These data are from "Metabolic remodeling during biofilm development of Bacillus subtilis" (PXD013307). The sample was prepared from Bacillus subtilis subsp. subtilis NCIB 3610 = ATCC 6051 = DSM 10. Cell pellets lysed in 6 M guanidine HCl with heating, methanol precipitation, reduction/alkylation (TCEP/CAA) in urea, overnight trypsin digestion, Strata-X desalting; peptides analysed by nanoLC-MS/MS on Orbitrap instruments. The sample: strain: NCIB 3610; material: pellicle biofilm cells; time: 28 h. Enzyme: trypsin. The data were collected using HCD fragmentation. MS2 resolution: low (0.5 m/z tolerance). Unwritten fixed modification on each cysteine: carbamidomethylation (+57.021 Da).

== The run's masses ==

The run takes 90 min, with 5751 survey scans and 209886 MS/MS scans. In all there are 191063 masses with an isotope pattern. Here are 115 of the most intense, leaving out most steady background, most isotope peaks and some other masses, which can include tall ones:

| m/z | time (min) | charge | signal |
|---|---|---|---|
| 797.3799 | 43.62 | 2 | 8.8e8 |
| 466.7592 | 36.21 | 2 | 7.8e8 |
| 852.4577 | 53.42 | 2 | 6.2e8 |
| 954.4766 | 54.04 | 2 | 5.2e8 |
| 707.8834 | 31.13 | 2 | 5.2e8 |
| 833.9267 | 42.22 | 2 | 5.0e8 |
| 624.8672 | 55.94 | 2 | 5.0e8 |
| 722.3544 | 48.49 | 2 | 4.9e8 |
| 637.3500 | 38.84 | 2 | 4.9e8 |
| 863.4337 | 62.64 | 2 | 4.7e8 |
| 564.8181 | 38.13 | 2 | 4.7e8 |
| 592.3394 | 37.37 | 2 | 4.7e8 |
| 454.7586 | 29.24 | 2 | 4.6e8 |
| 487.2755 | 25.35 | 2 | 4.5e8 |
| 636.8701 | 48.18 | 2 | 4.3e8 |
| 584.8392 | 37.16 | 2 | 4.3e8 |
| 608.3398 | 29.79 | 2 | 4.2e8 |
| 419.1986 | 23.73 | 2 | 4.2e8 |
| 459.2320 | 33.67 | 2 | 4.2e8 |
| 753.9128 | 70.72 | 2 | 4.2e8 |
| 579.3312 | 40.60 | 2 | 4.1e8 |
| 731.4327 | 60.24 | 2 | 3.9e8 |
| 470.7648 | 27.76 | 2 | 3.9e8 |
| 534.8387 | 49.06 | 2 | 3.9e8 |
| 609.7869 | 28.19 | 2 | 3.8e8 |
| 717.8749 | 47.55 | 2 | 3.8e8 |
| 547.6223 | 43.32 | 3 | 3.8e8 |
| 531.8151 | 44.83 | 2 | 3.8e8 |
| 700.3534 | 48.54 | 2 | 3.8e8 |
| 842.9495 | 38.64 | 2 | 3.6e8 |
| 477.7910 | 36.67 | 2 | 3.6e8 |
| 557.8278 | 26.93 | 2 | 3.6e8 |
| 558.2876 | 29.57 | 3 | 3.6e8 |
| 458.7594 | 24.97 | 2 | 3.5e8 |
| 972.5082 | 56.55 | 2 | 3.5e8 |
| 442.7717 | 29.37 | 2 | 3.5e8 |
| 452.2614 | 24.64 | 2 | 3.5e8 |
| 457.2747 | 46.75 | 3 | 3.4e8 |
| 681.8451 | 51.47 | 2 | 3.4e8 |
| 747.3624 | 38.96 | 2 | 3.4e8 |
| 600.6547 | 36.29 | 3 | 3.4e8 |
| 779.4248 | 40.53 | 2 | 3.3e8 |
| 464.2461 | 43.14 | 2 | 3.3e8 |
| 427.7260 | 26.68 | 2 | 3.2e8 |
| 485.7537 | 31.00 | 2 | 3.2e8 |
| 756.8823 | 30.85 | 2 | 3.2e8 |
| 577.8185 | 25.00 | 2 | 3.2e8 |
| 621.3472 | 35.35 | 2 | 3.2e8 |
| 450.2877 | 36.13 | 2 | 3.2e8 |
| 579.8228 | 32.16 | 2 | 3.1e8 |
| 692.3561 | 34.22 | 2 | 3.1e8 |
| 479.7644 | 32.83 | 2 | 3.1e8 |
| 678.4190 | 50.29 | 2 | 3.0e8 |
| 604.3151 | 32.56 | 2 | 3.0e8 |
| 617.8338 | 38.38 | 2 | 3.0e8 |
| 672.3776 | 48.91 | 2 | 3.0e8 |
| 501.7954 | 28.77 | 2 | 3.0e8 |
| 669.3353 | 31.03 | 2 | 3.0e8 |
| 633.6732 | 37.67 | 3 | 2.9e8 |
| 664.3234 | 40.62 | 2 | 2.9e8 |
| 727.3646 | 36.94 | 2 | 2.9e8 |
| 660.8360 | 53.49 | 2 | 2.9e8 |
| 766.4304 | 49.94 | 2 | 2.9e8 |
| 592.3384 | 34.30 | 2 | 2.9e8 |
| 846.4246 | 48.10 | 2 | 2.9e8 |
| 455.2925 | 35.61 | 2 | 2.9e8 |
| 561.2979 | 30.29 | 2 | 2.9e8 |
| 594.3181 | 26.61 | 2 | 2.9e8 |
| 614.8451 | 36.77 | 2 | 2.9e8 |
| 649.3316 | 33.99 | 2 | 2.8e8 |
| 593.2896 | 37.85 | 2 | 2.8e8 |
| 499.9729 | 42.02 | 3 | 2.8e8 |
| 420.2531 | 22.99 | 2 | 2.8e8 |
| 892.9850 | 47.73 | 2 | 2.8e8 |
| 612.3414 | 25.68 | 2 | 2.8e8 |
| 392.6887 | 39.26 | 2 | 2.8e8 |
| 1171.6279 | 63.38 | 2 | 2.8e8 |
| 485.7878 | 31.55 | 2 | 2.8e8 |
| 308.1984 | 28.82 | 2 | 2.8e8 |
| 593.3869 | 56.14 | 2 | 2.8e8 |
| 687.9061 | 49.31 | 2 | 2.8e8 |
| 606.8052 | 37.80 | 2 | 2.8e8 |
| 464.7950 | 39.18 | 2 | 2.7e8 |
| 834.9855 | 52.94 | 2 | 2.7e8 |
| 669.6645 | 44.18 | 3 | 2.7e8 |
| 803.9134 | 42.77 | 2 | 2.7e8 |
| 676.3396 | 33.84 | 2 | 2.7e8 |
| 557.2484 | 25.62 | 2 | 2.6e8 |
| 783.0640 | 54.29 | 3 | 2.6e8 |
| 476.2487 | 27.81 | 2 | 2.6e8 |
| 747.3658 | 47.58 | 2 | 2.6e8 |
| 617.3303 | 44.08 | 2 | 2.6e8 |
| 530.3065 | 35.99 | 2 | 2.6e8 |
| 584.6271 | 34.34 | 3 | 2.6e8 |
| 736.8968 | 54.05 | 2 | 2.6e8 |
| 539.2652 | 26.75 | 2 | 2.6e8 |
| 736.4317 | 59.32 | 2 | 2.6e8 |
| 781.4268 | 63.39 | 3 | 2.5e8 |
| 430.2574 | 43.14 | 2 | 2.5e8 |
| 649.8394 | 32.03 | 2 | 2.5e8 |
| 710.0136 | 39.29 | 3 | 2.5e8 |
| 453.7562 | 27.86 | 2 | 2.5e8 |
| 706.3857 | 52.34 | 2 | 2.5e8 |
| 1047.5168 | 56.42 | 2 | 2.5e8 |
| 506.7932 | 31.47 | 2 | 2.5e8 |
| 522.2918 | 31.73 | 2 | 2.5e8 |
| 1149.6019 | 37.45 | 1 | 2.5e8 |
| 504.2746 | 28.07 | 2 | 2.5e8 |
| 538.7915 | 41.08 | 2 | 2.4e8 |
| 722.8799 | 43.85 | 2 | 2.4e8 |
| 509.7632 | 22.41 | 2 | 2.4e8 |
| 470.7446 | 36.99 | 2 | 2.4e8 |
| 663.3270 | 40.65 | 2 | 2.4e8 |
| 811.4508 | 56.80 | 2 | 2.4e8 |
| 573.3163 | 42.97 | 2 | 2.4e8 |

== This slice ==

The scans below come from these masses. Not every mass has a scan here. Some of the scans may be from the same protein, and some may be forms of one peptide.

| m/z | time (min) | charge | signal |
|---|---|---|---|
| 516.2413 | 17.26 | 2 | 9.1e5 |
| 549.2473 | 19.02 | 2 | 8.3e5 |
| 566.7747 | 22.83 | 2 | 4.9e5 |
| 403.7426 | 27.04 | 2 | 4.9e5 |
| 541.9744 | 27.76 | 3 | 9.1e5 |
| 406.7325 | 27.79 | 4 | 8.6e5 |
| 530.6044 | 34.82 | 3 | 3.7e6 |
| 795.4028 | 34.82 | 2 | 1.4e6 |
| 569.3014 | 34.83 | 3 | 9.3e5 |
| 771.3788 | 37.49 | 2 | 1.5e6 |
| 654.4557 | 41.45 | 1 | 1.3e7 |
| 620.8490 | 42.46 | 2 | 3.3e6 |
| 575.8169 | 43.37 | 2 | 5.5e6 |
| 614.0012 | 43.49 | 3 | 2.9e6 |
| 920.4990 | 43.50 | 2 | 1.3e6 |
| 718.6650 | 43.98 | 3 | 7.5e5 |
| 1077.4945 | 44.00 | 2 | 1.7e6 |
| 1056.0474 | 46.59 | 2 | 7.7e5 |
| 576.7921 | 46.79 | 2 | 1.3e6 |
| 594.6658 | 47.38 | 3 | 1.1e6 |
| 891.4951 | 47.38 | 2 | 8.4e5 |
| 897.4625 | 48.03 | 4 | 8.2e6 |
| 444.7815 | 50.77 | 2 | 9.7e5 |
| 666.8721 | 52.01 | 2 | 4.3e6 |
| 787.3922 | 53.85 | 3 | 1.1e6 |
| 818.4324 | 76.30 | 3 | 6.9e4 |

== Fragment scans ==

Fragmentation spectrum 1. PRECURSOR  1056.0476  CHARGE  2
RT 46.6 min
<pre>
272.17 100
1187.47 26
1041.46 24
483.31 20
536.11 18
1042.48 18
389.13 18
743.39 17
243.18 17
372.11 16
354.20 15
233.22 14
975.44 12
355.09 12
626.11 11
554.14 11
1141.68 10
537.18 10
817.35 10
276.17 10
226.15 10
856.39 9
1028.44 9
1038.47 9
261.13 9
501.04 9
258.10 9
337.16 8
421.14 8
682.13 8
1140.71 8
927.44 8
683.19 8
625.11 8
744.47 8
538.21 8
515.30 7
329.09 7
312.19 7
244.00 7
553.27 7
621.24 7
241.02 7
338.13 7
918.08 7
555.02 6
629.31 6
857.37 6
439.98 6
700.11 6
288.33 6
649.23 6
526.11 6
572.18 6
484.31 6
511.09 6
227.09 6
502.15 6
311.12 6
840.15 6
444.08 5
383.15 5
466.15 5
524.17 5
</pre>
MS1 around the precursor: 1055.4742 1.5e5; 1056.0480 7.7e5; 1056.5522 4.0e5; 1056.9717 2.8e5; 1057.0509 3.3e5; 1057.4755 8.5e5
Assignments: 288.33 = y2 +IR | 515.30 = y4 +NL | 629.31 = y5 +N | 743.39 = y6 +N | 927.44 = y8 +AL | 1041.46 = y9 +N | 1140.71 = y10 +V | 372.11 = b3 +ENQ | 501.04 = b4 +E | 572.18 = b5 +A | 700.11 = b7 +AG | 383.15 = y3-H2O | 226.15 = b2-H2O | 354.20 = b3-H2O | 483.31 = b4-H2O | 554.14 = b5-H2O | 625.11 = b6-H2O | 626.11 = b6-NH3 | 682.13 = b7-H2O | 856.39 = y7 or a9 | 484.31 = b4-H2O+i | 744.47 = y6+i | 1042.48 = y9+i
Proposed peptide: ENQEAAGLASVNALNNNLIR (99%)
From: Polyketide synthase PksM (pksM, P40872)

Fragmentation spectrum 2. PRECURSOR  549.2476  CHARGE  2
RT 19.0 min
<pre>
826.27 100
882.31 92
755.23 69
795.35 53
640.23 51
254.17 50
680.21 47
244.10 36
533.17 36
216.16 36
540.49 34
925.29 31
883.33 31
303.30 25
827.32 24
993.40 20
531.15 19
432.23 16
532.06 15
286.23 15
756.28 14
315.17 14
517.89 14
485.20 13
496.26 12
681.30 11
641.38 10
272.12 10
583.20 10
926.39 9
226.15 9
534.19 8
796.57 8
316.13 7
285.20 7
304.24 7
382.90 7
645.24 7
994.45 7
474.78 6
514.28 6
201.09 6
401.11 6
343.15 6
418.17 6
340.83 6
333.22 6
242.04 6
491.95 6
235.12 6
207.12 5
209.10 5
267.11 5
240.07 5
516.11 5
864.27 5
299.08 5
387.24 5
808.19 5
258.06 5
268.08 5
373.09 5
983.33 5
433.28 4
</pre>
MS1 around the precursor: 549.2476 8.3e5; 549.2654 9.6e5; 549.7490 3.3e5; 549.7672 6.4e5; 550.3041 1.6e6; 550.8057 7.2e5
Assignments: 432.23 = y3 +EQR | 533.17 = y4 +T | 267.11 = y4²⁺ | 680.21 = y5 +F | 340.83 = y5²⁺ | 795.35 = y6 +D | 882.31 = y7 +S | 983.33 = y8 +T | 216.16 = b2 +NT | 418.17 = b4 +SD | 864.27 = y7-H2O | 401.11 = b4-NH3 | 286.23 = b3-NH3 or y2-NH3 | 303.30 = y2 or b3 | 540.49 = precursor-H2O²⁺ | 433.28 = y3+i | 534.19 = y4+i | 681.30 = y5+i | 883.33 = y7+i
Proposed peptide: NTSDFTEQR (99%)
From: Polyketide synthase PksM (pksM, P40872)

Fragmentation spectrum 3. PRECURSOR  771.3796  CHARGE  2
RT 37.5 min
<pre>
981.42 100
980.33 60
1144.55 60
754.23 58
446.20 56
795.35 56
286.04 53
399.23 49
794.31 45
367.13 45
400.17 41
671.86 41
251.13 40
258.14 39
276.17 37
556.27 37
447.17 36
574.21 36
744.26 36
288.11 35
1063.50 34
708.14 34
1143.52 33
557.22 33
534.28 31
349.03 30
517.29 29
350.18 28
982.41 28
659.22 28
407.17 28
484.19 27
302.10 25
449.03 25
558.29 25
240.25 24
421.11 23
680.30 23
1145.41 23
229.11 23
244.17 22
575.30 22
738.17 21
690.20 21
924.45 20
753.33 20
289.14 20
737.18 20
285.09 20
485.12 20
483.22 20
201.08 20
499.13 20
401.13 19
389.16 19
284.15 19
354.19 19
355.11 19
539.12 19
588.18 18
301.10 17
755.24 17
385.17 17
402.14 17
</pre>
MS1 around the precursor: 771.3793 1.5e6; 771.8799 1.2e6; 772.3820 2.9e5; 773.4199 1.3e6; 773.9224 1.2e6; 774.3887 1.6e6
Assignments: 276.17 = y2 +EK | 389.16 = y3 +I | 446.20 = y4 +G | 574.21 = y5 +Q | 737.18 = y6 +Y | 794.31 = y7 +G | 980.33 = y9 +GE | 1143.52 = y10 +Y | 284.15 = b3 +IGL | 399.23 = b4 +D
Proposed peptide: IGLDYGEGYQGIEK (99%)
From: Polyketide synthase PksM (pksM, P40872)

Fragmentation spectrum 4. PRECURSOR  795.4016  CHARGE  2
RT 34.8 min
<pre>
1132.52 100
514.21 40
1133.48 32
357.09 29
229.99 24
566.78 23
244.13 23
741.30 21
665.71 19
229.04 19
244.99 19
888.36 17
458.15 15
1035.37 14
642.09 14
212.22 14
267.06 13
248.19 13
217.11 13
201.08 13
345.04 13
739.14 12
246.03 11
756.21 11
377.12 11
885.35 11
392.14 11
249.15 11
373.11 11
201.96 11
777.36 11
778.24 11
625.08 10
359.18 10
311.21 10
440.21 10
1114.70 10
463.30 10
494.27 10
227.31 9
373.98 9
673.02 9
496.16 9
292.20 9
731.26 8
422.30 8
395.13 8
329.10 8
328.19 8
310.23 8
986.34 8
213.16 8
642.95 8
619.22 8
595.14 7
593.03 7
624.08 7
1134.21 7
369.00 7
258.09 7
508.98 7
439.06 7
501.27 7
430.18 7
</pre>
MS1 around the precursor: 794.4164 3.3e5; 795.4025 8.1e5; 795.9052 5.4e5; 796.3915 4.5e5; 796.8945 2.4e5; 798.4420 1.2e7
Assignments: 248.19 = y2 +TK | 377.12 = y3 +E | 514.21 = y4 +H | 741.30 = y6 +VQ | 888.36 = y7 +F | 1035.37 = y8 +F | 1132.52 = y9 +P | 566.78 = y9²⁺ | 229.04 = b2 +LD | 357.09 = b3 +Q | 458.15 = b4 +T | 496.16 = y4-H2O | 624.08 = y5-H2O | 440.21 = b4-H2O | 201.08 = a2 | 329.10 = a3 | 430.18 = a4 | 1133.48 = y9+i
Proposed peptide: LDQTPFFVQHETK (99%)
From: Polyketide synthase PksM (pksM, P40872)

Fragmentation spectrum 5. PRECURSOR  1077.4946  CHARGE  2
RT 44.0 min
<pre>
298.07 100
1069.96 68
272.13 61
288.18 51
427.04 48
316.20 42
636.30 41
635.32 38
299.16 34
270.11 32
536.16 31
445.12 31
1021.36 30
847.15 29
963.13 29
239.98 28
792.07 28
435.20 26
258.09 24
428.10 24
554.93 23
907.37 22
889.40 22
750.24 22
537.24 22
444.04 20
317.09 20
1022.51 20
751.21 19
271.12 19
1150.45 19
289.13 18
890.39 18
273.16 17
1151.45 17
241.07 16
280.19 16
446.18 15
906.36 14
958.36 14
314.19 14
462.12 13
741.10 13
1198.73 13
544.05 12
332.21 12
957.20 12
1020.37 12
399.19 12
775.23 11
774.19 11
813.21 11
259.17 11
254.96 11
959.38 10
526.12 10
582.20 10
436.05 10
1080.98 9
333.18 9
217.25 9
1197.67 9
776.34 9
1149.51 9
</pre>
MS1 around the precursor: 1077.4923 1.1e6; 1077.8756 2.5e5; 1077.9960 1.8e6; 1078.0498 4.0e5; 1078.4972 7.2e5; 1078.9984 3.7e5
Assignments: 272.13 = y2 +PR | 435.20 = y3 +Y | 536.16 = y4 +T | 635.32 = y5 +V | 750.24 = y6 +D | 906.36 = y8 +GV | 1020.37 = y9 +N | 1149.51 = y10 +E | 316.20 = b2 +EW | 445.12 = b3 +E | 889.40 = y8-NH3 | 298.07 = b2-H2O | 427.04 = b3-H2O | 288.18 = a2 | 436.05 = y3+i
Proposed peptide: EWEQPSFTENGVDVTYPR (99%)
From: Polyketide synthase PksM (pksM, P40872)

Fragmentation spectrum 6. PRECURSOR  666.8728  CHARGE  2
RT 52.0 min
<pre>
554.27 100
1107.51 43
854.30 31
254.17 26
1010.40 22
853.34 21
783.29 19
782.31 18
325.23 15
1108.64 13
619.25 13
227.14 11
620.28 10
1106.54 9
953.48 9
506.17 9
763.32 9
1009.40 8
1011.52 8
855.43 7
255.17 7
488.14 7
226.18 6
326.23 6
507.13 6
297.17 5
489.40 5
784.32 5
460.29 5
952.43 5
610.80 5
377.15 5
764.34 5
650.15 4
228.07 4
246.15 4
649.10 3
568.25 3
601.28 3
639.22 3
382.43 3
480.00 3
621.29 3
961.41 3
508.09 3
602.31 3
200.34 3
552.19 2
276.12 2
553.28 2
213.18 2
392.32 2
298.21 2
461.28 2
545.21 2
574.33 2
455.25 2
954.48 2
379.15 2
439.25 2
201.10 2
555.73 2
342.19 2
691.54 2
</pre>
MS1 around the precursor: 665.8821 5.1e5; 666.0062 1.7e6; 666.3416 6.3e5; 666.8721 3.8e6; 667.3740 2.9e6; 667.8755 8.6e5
Assignments: 246.15 = y2 +AR | 377.15 = y3 +M | 506.17 = y4 +E | 619.25 = y5 +L | 782.31 = y6 +Y | 853.34 = y7 +A | 952.43 = y8 +V | 1009.40 = y9 +G | 1106.54 = y10 +P | 554.27 = y10²⁺ | 227.14 = b2 +IL | 488.14 = y4-H2O
Proposed peptide: ILPGVAYLEMAR (99%)
From: Polyketide synthase PksM (pksM, P40872)

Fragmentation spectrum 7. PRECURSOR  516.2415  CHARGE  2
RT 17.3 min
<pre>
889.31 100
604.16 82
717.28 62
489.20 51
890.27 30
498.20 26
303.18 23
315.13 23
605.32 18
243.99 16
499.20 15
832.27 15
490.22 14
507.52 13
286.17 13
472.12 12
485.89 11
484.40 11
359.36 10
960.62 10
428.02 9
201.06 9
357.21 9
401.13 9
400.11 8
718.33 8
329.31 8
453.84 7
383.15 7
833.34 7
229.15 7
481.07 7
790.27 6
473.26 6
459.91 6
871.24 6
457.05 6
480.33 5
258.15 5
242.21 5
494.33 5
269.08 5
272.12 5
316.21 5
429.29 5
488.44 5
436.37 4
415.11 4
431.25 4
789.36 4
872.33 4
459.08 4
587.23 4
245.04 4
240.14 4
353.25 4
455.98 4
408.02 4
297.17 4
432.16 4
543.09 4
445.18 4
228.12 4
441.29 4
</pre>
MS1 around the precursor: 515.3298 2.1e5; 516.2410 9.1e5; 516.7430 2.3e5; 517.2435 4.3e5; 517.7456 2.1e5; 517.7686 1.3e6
Assignments: 303.18 = y2 +QR | 432.16 = y3 +E | 489.20 = y4 +G | 604.16 = y5 +D | 717.28 = y6 +L | 359.36 = y6²⁺ | 832.27 = y7 +D | 889.31 = y8 +G | 445.18 = y8²⁺ | 315.13 = b4 | 428.02 = b5 +L | 543.09 = b6 +D | 286.17 = y2-NH3 | 415.11 = y3-NH3 | 472.12 = y4-NH3 | 587.23 = y5-NH3 | 871.24 = y8-H2O | 297.17 = b4-H2O | 400.11 = a5 | 490.22 = y4+i | 605.32 = y5+i | 718.33 = y6+i | 833.34 = y7+i | 890.27 = y8+i
Proposed peptide: AAGDLDGEQR (99%)
From: Polyketide synthase PksM (pksM, P40872)

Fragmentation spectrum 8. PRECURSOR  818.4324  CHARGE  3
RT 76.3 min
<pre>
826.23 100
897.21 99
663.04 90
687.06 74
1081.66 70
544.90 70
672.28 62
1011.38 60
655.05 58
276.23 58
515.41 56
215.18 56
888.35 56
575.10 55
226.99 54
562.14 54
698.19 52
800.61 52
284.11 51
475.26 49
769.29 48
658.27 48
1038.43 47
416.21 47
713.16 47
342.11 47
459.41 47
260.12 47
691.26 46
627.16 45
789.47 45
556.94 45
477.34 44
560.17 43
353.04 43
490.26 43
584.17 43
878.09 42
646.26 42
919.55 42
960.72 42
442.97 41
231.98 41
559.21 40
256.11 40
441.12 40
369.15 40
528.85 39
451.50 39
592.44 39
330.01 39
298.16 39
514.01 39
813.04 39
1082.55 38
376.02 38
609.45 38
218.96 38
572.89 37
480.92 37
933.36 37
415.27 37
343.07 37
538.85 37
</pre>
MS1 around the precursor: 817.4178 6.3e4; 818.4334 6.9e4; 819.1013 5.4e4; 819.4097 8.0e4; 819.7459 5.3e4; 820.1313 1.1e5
Assignments: 231.98 = y2 +GR | 562.14 = y5 +MQA | 663.04 = y6 +T | 826.23 = y7 +Y | 897.21 = y8 +A | 226.99 = b2 +LL | 342.11 = b3 +D | 933.36 = b8 | 687.06 = b12²⁺
Proposed peptide: LLDFLSEDVNLLALAYTMQAGR (90%)
From: Polyketide synthase PksM (pksM, P40872)

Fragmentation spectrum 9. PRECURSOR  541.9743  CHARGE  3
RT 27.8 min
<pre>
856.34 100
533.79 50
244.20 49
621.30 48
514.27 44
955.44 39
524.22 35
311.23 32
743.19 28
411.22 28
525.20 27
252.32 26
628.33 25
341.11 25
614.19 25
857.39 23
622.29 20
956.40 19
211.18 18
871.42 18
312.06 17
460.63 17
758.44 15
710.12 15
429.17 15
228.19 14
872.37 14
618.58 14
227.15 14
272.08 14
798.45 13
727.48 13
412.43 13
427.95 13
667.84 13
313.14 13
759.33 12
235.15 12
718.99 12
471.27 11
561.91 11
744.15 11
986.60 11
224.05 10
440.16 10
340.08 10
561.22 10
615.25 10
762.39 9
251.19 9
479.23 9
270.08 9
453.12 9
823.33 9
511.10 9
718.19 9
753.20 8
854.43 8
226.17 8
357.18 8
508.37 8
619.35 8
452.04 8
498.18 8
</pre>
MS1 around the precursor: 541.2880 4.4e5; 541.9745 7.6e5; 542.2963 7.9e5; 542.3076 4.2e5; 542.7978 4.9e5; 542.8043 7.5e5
Assignments: 312.06 = y2 +HR | 411.22 = y3 +V | 524.22 = y4 +L | 621.30 = y5 +P | 311.23 = y5²⁺ | 758.44 = y6 +H | 871.42 = y7 +L | 561.22 = y9²⁺ +HI | 667.84 = y11²⁺ +VN | 762.39 = y13²⁺ +ST | 272.08 = b3-H2O | 622.29 = y5+i
Proposed peptide: TSTVNHILHPLVHR (99%)
From: Polyketide synthase PksM (pksM, P40872)

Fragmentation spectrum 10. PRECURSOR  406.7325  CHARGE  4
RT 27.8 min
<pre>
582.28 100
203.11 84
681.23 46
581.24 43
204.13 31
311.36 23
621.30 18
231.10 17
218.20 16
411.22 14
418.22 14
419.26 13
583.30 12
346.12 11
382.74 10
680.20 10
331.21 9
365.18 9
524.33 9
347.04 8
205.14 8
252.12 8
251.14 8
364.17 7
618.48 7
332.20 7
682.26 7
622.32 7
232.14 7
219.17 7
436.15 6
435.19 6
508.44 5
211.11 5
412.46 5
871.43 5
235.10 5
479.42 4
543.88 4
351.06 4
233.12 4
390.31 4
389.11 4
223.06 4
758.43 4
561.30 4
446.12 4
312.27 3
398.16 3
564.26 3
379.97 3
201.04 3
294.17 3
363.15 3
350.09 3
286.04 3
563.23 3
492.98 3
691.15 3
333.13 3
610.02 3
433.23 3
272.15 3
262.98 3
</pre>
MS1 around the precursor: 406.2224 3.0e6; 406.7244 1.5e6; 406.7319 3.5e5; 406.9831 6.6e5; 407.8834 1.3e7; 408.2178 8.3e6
The same neutral mass as scan 9, at another charge and at about the same time. Shared peaks include scan 9's y3, y4, y5, y5²⁺, y6, y7 and y9²⁺.
Assignments: 411.22 = y3 +VHR | 524.33 = y4 +L | 621.30 = y5 +P | 311.36 = y5²⁺ | 758.43 = y6 +H | 871.43 = y7 +L | 561.30 = y9²⁺ +HI | 618.48 = y10²⁺ +N | 389.11 = b4 | 272.15 = b3-H2O
Proposed peptide: TSTVNHILHPLVHR (90%)
From: Polyketide synthase PksM (pksM, P40872)

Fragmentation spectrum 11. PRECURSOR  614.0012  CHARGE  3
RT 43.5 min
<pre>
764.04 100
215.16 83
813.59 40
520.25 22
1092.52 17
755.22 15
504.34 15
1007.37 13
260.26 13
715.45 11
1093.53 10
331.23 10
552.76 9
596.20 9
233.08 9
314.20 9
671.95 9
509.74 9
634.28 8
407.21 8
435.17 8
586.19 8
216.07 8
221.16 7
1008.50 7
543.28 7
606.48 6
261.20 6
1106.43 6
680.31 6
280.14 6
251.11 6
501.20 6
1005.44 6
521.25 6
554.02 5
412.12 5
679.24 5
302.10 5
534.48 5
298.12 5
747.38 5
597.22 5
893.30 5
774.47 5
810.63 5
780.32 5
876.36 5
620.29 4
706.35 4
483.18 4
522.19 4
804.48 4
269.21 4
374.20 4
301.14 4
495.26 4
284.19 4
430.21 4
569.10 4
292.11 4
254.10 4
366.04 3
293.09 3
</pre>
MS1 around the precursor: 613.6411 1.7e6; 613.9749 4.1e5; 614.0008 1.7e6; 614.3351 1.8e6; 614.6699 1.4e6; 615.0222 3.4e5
Assignments: 260.26 = y2 +LK | 520.25 = y4 +PY | 634.28 = y5 +N | 747.38 = y6 +L | 1005.44 = y8 +EE | 1092.52 = y9 +S | 671.95 = y11²⁺ +LH | 715.45 = y12²⁺ +S | 764.04 = y13²⁺ +P | 509.74 = y13³⁺ | 813.59 = y14²⁺ +V | 215.16 = b2 +TL | 314.20 = b3 +V | 521.25 = y4+i
Proposed peptide: TLVPSLHSEELNPYLK (99%)
From: Polyketide synthase PksM (pksM, P40872)

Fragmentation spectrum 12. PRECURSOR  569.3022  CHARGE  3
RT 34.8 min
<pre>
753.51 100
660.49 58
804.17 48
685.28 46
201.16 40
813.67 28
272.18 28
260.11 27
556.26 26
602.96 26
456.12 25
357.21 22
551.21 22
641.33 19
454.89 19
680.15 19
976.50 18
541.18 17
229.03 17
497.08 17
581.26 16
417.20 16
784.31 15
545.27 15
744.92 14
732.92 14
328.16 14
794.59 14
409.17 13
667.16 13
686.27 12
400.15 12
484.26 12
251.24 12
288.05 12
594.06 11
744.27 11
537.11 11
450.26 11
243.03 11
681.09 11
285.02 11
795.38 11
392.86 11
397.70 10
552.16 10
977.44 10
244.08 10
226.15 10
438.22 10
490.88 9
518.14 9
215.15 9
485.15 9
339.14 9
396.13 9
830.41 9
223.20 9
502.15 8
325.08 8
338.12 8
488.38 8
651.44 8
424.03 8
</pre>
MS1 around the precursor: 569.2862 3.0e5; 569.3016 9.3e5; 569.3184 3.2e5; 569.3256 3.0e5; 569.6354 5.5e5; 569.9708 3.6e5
Assignments: 260.11 = y2 +LK | 357.21 = y3 +P | 641.33 = y5 +RK | 976.50 = y8 +YGD | 545.27 = y9²⁺ +L | 660.49 = y11²⁺ +DD | 753.51 = y12²⁺ +W | 804.17 = y13²⁺ +T | 201.16 = b2 +VT | 502.15 = b4 +WD | 484.26 = b4-H2O | 977.44 = y8+i
Proposed peptide: VTWDDLYGDRKPLK (99%)
From: Polyketide synthase PksM (pksM, P40872)

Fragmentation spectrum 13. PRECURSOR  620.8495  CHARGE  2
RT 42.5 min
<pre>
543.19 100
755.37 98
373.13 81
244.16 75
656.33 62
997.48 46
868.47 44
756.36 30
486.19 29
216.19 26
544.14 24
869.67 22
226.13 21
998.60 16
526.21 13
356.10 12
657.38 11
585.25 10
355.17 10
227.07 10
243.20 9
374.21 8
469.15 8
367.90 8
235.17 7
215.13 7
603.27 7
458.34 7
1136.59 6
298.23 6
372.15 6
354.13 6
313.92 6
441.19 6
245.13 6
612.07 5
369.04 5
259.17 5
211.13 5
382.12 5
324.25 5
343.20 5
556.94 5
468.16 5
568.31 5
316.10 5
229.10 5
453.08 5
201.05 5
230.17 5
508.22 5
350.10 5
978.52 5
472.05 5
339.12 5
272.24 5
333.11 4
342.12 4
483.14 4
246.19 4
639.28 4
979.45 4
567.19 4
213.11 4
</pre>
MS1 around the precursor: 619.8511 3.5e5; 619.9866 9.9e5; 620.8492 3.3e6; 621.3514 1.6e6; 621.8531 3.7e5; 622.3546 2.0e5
Assignments: 333.11 = y3 +SAR | 543.19 = y5 +PL | 272.24 = y5²⁺ | 656.33 = y6 +I | 755.37 = y7 +V | 868.47 = y8 +I | 997.48 = y9 +E | 244.16 = b2 +NE | 373.13 = b3 +E | 486.19 = b4 +I | 585.25 = b5 +V | 229.10 = y2-NH3 | 316.10 = y3-NH3 | 526.21 = y5-NH3 | 639.28 = y6-NH3 | 226.13 = b2-H2O | 355.17 = b3-H2O | 356.10 = b3-NH3 | 468.16 = b4-H2O | 469.15 = b4-NH3 | 567.19 = b5-H2O | 978.52 = b9-NH3 | 374.21 = b3+i | 544.14 = y5+i | 657.38 = y6+i | 756.36 = y7+i | 869.67 = y8+i | 998.60 = y9+i
Proposed peptide: NEEIVIPLSAR (99%)
From: Polyketide synthase PksM (pksM, P40872)

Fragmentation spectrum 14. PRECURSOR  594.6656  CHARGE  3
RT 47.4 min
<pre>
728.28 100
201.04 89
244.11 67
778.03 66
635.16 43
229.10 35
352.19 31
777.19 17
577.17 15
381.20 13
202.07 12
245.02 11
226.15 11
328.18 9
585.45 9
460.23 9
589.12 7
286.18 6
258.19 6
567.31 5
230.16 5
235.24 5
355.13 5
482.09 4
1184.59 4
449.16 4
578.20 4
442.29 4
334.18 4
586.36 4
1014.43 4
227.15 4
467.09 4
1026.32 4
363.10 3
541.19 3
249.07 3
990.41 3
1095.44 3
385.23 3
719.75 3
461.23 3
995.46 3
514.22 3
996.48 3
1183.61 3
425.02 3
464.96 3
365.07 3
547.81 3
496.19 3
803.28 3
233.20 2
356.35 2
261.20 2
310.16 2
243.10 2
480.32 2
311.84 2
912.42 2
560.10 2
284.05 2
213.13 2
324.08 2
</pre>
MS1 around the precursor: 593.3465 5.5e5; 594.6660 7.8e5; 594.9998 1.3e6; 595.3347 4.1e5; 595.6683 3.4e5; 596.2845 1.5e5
Assignments: 244.11 = y2 +PK | 460.23 = y4 +SE | 352.19 = y6²⁺ +IE | 585.45 = y10²⁺ | 635.16 = y11²⁺ +V | 728.28 = y12²⁺ +W | 777.19 = y13²⁺ +V | 229.10 = b2 +DI | 328.18 = b3 +V | 514.22 = b4 +W | 226.15 = y2-H2O | 442.29 = y4-H2O | 310.16 = b3-H2O | 201.04 = a2 | 461.23 = y4+i
Proposed peptide: DIVWVRPITIESEPK (99%)
From: Polyketide synthase PksM (pksM, P40872)

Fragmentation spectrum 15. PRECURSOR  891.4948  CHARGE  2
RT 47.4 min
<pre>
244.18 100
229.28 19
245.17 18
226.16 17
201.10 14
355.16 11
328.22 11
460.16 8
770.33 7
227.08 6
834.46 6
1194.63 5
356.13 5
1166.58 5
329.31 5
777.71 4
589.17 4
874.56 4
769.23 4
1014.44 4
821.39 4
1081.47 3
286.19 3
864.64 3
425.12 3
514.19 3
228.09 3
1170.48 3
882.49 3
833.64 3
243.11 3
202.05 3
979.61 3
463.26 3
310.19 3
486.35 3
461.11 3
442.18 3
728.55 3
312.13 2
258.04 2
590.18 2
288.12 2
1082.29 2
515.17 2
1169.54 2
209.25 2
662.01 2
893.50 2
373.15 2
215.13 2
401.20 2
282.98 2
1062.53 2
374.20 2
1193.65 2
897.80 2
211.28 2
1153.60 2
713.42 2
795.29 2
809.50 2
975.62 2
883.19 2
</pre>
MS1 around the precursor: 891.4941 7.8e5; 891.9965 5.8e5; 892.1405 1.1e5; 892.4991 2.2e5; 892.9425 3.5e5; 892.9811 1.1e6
Same neutral mass as scan 14, in a different charge state and at about the same time. Recurring here: scan 14's b2, b3, b4, y2 and y4.
Assignments: 244.18 = y2 +PK | 373.15 = y3 +E | 460.16 = y4 +S | 589.17 = y5 +E | 1169.54 = y10 | 229.28 = b2 +DI | 328.22 = b3 +V | 514.19 = b4 +W | 979.61 = b8 | 1193.65 = b10 +TI | 226.16 = y2-H2O | 355.16 = y3-H2O | 442.18 = y4-H2O | 310.19 = b3-H2O | 1062.53 = b9-H2O | 201.10 = a2 | 486.35 = a4 | 461.11 = y4+i
Proposed peptide: DIVWVRPITIESEPK (99%)
From: Polyketide synthase PksM (pksM, P40872)

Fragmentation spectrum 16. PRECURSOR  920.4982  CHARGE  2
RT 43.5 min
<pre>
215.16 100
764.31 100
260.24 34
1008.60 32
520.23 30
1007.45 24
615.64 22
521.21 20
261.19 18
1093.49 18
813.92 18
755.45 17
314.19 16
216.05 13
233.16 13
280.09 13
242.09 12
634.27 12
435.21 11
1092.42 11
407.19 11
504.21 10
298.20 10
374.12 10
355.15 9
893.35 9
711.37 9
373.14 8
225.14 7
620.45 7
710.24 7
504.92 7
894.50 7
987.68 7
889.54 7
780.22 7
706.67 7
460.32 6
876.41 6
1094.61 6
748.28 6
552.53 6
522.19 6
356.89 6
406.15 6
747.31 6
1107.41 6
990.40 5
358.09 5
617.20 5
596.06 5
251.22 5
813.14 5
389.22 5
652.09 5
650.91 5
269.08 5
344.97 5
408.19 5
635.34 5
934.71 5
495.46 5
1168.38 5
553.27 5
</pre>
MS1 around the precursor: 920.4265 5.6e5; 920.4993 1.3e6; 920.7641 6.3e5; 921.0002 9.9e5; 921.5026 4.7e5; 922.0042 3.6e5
Same neutral mass as scan 11, at another charge and at about the same time. Shared peaks include that scan's b3, y2, y4, y5, y6, y9, y13²⁺ and y14²⁺.
Assignments: 260.24 = y2 +LK | 520.23 = y4 +PY | 634.27 = y5 +N | 747.31 = y6 +L | 876.41 = y7 +E | 1092.42 = y9 +SE | 764.31 = y13²⁺ | 813.92 = y14²⁺ +V | 215.16 = b2 +TL | 314.19 = b3 +V | 748.28 = b7 | 1093.49 = b10 +SEE | 242.09 = y2-H2O | 406.15 = y3-NH3 | 617.20 = y5-NH3 | 635.34 = y5+i | 1094.61 = b10+i
Proposed peptide: TLVPSLHSEELNPYLK (99%)
From: Polyketide synthase PksM (pksM, P40872)

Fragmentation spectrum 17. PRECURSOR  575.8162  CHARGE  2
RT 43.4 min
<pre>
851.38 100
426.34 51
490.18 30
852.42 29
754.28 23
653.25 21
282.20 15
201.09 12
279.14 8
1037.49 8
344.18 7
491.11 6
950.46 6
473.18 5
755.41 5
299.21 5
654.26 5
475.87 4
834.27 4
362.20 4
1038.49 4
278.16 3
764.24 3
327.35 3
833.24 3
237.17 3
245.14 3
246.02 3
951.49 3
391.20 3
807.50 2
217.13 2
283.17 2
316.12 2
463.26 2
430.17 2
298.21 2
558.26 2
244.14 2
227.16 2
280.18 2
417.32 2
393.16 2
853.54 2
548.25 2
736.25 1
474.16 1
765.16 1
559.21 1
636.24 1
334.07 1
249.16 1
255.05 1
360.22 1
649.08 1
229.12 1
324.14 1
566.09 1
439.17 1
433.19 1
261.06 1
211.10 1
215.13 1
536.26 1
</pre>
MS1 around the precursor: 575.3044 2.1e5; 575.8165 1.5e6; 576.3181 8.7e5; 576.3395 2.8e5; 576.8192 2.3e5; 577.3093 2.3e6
Assignments: 490.18 = y4 | 653.25 = y5 +Y | 327.35 = y5²⁺ | 754.28 = y6 +T | 851.38 = y7 +P | 426.34 = y7²⁺ | 950.46 = y8 +V | 475.87 = y8²⁺ | 1037.49 = y9 +S | 201.09 = b2 +IS | 473.18 = y4-NH3 | 834.27 = y7-NH3 | 282.20 = b3-H2O | 474.16 = y4-NH3+i | 491.11 = y4+i | 654.26 = y5+i | 755.41 = y6+i | 852.42 = y7+i | 951.49 = y8+i | 1038.49 = y9+i
Proposed peptide: ISVPTYPFAR (99%)
From: Polyketide synthase PksM (pksM, P40872)

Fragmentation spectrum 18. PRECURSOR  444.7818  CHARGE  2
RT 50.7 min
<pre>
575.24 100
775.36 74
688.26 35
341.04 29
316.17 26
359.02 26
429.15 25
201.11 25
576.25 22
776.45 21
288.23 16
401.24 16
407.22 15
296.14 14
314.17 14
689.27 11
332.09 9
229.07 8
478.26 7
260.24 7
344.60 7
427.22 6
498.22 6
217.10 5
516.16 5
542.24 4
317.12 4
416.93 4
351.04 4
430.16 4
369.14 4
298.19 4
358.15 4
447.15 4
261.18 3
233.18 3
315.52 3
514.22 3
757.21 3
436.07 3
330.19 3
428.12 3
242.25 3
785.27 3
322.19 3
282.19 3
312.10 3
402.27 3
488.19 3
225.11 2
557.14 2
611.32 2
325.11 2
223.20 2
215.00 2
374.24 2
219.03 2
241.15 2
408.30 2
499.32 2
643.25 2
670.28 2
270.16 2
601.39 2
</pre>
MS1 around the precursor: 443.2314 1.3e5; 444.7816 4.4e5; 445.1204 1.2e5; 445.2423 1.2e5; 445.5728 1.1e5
Assignments: 260.24 = y2 +LK | 407.22 = y3 +F | 478.26 = y4 +A | 575.24 = y5 +P | 288.23 = y5²⁺ | 688.26 = y6 +L | 775.36 = y7 +S | 201.11 = b2 +IS | 314.17 = b3 +L | 296.14 = b3-H2O | 611.32 = b6-H2O | 408.30 = y3+i | 576.25 = y5+i | 689.27 = y6+i | 776.45 = y7+i
Proposed peptide: ISLPAFLK (99%)
From: Polyketide synthase PksM (pksM, P40872)

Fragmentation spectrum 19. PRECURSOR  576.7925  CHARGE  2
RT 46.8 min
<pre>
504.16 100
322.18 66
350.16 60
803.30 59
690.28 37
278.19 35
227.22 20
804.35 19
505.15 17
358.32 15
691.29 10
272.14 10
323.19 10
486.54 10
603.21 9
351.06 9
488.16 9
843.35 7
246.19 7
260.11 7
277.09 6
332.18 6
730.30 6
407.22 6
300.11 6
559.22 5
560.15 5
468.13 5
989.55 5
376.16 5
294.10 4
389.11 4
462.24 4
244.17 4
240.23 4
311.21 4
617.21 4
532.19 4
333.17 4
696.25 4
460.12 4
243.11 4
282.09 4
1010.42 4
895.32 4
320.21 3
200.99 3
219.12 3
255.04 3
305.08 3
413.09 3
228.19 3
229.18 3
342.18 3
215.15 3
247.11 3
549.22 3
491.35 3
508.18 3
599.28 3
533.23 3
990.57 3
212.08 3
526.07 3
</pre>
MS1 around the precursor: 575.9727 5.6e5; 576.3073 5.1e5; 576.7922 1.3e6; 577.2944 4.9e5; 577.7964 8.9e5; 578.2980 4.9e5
Assignments: 278.19 = y2 +MK | 407.22 = y3 +E | 504.16 = y4 +P | 603.21 = y5 +V | 690.28 = y6 +S | 803.30 = y7 +I | 989.55 = y8 +W | 350.16 = b2 +YW | 260.11 = y2-H2O | 389.11 = y3-H2O | 332.18 = b2-H2O | 532.19 = b4-H2O | 322.18 = a2 | 351.06 = b2+i | 505.15 = y4+i | 691.29 = y6+i | 804.35 = y7+i | 990.57 = y8+i
Proposed peptide: YWISVPEMK (99%)
From: Polyketide synthase PksM (pksM, P40872)

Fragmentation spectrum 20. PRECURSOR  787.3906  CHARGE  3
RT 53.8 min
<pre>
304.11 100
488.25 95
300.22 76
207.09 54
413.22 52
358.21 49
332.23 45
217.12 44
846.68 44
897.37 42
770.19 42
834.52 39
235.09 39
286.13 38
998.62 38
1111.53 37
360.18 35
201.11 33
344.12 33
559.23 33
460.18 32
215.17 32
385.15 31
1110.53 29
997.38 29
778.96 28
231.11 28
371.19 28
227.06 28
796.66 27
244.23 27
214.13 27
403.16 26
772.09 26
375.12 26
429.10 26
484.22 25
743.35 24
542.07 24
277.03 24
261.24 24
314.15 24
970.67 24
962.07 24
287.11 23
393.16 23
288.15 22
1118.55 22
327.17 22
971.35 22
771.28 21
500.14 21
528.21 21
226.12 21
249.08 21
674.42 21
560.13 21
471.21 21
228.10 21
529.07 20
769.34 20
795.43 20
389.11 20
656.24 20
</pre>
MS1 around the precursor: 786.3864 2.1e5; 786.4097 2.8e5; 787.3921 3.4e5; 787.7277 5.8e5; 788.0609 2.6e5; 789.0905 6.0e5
Assignments: 332.23 = y3 +GQK | 460.18 = y4 +Q | 559.23 = y5 +V | 795.43 = y7 +HV | 997.38 = y9 +SD | 1110.53 = y10 +L | 846.68 = y15²⁺ | 897.37 = y16²⁺ +T | 970.67 = y17²⁺ +F | 235.09 = b2 +FS | 314.15 = y3-H2O | 304.11 = b3-H2O | 403.16 = b4-H2O | 207.09 = a2 | 393.16 = a4
Proposed peptide: FSSVFTGTEFFLSDHVVQGQK (99%)
From: Polyketide synthase PksM (pksM, P40872)

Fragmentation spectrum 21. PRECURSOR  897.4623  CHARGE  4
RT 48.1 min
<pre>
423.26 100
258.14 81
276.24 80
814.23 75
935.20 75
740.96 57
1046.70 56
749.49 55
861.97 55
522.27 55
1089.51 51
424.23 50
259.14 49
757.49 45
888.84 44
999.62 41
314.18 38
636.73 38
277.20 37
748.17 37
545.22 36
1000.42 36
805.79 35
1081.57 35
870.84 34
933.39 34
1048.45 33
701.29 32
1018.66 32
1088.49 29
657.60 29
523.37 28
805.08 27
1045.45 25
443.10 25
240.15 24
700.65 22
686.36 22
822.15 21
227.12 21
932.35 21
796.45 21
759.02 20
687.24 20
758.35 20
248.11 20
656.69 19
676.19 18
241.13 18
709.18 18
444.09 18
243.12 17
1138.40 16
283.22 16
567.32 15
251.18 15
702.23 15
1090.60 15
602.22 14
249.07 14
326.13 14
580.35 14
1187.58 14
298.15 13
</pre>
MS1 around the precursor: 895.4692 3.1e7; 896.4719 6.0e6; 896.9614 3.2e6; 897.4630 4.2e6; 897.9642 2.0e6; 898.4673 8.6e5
Assignments: 248.11 = y2 +TK | 243.12 = b5²⁺ | 757.49 = b16²⁺ | 814.23 = b17²⁺ +I | 870.84 = b18²⁺ +L | 935.20 = b19²⁺ +E | 999.62 = b20²⁺ +E | 759.02 = b22³⁺ +YI | 805.08 = b17-H2O²⁺ | 701.29 = b15²⁺ or b7-H2O
Proposed peptide: RAGLSSFGASGSNAHLILEEYIPAESHSETILTK selected as M+1 (55%); or RAGLSSFGASGSN[Deamidated]AHLILEEYIPAESHSETILTK (5%)
The 1 Da shift has two readings: isotope or deamidation.
From: Polyketide synthase PksM (pksM, P40872), if the peptide is right

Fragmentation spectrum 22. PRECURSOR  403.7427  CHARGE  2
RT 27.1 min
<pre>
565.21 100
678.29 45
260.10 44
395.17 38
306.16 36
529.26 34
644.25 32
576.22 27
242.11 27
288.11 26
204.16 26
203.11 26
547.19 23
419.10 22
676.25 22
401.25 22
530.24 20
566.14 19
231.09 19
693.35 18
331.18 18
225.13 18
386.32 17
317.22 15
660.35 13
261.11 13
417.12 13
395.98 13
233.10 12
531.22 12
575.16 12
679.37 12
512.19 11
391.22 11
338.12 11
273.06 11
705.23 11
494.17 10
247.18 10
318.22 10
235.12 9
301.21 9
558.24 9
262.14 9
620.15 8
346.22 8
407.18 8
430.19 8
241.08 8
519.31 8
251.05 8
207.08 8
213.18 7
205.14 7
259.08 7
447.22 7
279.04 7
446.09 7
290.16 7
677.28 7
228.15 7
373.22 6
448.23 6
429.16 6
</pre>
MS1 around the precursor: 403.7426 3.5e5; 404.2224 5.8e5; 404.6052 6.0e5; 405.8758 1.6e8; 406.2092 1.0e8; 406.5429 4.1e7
Assignments: 260.10 = y2 +LK | 331.18 = y3 +A | 494.17 = y4 +Y | 565.21 = y5 +A | 693.35 = y6 +Q | 242.11 = b2 +LQ | 547.19 = b5 +AYA | 660.35 = b6 +L | 225.13 = b2-NH3 | 529.26 = b5-H2O | 519.31 = a5 | 395.17 = precursor-H2O²⁺ | 566.14 = y5+i
Proposed peptide: LQAYALK (95%)
From: Polyketide synthase PksM (pksM, P40872)

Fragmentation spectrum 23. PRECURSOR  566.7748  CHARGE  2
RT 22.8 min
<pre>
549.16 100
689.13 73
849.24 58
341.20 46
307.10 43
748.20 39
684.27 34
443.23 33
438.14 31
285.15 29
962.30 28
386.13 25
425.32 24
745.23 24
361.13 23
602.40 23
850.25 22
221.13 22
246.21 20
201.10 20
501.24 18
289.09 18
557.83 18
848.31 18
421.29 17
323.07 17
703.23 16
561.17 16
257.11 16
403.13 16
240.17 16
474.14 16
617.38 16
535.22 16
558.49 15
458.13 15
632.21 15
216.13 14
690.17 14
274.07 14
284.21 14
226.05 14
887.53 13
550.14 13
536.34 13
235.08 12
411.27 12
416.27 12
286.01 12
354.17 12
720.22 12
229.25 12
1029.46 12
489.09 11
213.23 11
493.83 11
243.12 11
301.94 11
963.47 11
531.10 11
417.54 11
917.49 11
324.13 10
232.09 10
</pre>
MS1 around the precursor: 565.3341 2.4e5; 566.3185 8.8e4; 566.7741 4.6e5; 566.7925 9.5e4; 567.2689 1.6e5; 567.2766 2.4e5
Assignments: 361.13 = y3 +ADR | 561.17 = y5 +AE | 632.21 = y6 +A | 689.13 = y7 +G | 849.24 = y8 +C | 425.32 = y8²⁺ | 962.30 = y9 +L | 284.21 = b3 +AVL | 501.24 = b5 +CG | 557.83 = precursor-H2O²⁺ | 690.17 = y7+i | 850.25 = y8+i | 963.47 = y9+i
Proposed peptide: AVLCGAAEADR (98%)
From: Polyketide synthase PksM (pksM, P40872)

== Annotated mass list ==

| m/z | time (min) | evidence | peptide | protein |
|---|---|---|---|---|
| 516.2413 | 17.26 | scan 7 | AAGDLDGEQR | pksM |
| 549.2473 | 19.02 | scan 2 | NTSDFTEQR | pksM |
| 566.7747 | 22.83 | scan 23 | AVLCGAAEADR | pksM |
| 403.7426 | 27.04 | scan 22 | LQAYALK | pksM |
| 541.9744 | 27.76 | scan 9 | TSTVNHILHPLVHR | pksM |
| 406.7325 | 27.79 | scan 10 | TSTVNHILHPLVHR | pksM |
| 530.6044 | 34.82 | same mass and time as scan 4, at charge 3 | LDQTPFFVQHETK | pksM |
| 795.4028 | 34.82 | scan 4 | LDQTPFFVQHETK | pksM |
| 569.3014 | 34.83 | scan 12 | VTWDDLYGDRKPLK | pksM |
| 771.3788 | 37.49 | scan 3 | IGLDYGEGYQGIEK | pksM |
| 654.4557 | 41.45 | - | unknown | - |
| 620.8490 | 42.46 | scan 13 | NEEIVIPLSAR | pksM |
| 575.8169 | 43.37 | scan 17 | ISVPTYPFAR | pksM |
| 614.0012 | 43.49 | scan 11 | TLVPSLHSEELNPYLK | pksM |
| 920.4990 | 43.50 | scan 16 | TLVPSLHSEELNPYLK | pksM |
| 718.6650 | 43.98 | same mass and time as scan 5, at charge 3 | EWEQPSFTENGVDVTYPR | pksM |
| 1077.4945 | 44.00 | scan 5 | EWEQPSFTENGVDVTYPR | pksM |
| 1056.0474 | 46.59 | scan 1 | ENQEAAGLASVNALNNNLIR | pksM |
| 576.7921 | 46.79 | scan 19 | YWISVPEMK | pksM |
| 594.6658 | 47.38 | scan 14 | DIVWVRPITIESEPK | pksM |
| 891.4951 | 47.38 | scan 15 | DIVWVRPITIESEPK | pksM |
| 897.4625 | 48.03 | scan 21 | RAGLSSFGASGSNAHLILEEYIPAESHSETILTK selected as M+1 (uncertain) | pksM, if the peptide is right |
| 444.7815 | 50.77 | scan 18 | ISLPAFLK | pksM |
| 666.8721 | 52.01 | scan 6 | ILPGVAYLEMAR | pksM |
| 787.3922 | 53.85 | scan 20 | FSSVFTGTEFFLSDHVVQGQK | pksM |
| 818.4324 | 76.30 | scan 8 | LLDFLSEDVNLLALAYTMQAGR | pksM |

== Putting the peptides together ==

- Scans 1, 2, 3, 4, 5, 6, 7, 8, 9, 10, 11, 12, 13, 14, 15, 16, 17, 18, 19, 20, 22 and 23: 19 peptides of Polyketide synthase PksM (pksM, P40872). These scans cover residues 765-811, 846-856, 861-889, 930-949, 966-989, 992-1056, 1062-1071, 1077-1091, 1165-1178, 1190-1197 and 1339-1349 of its 4262 residues. Scan 21 may belong here too.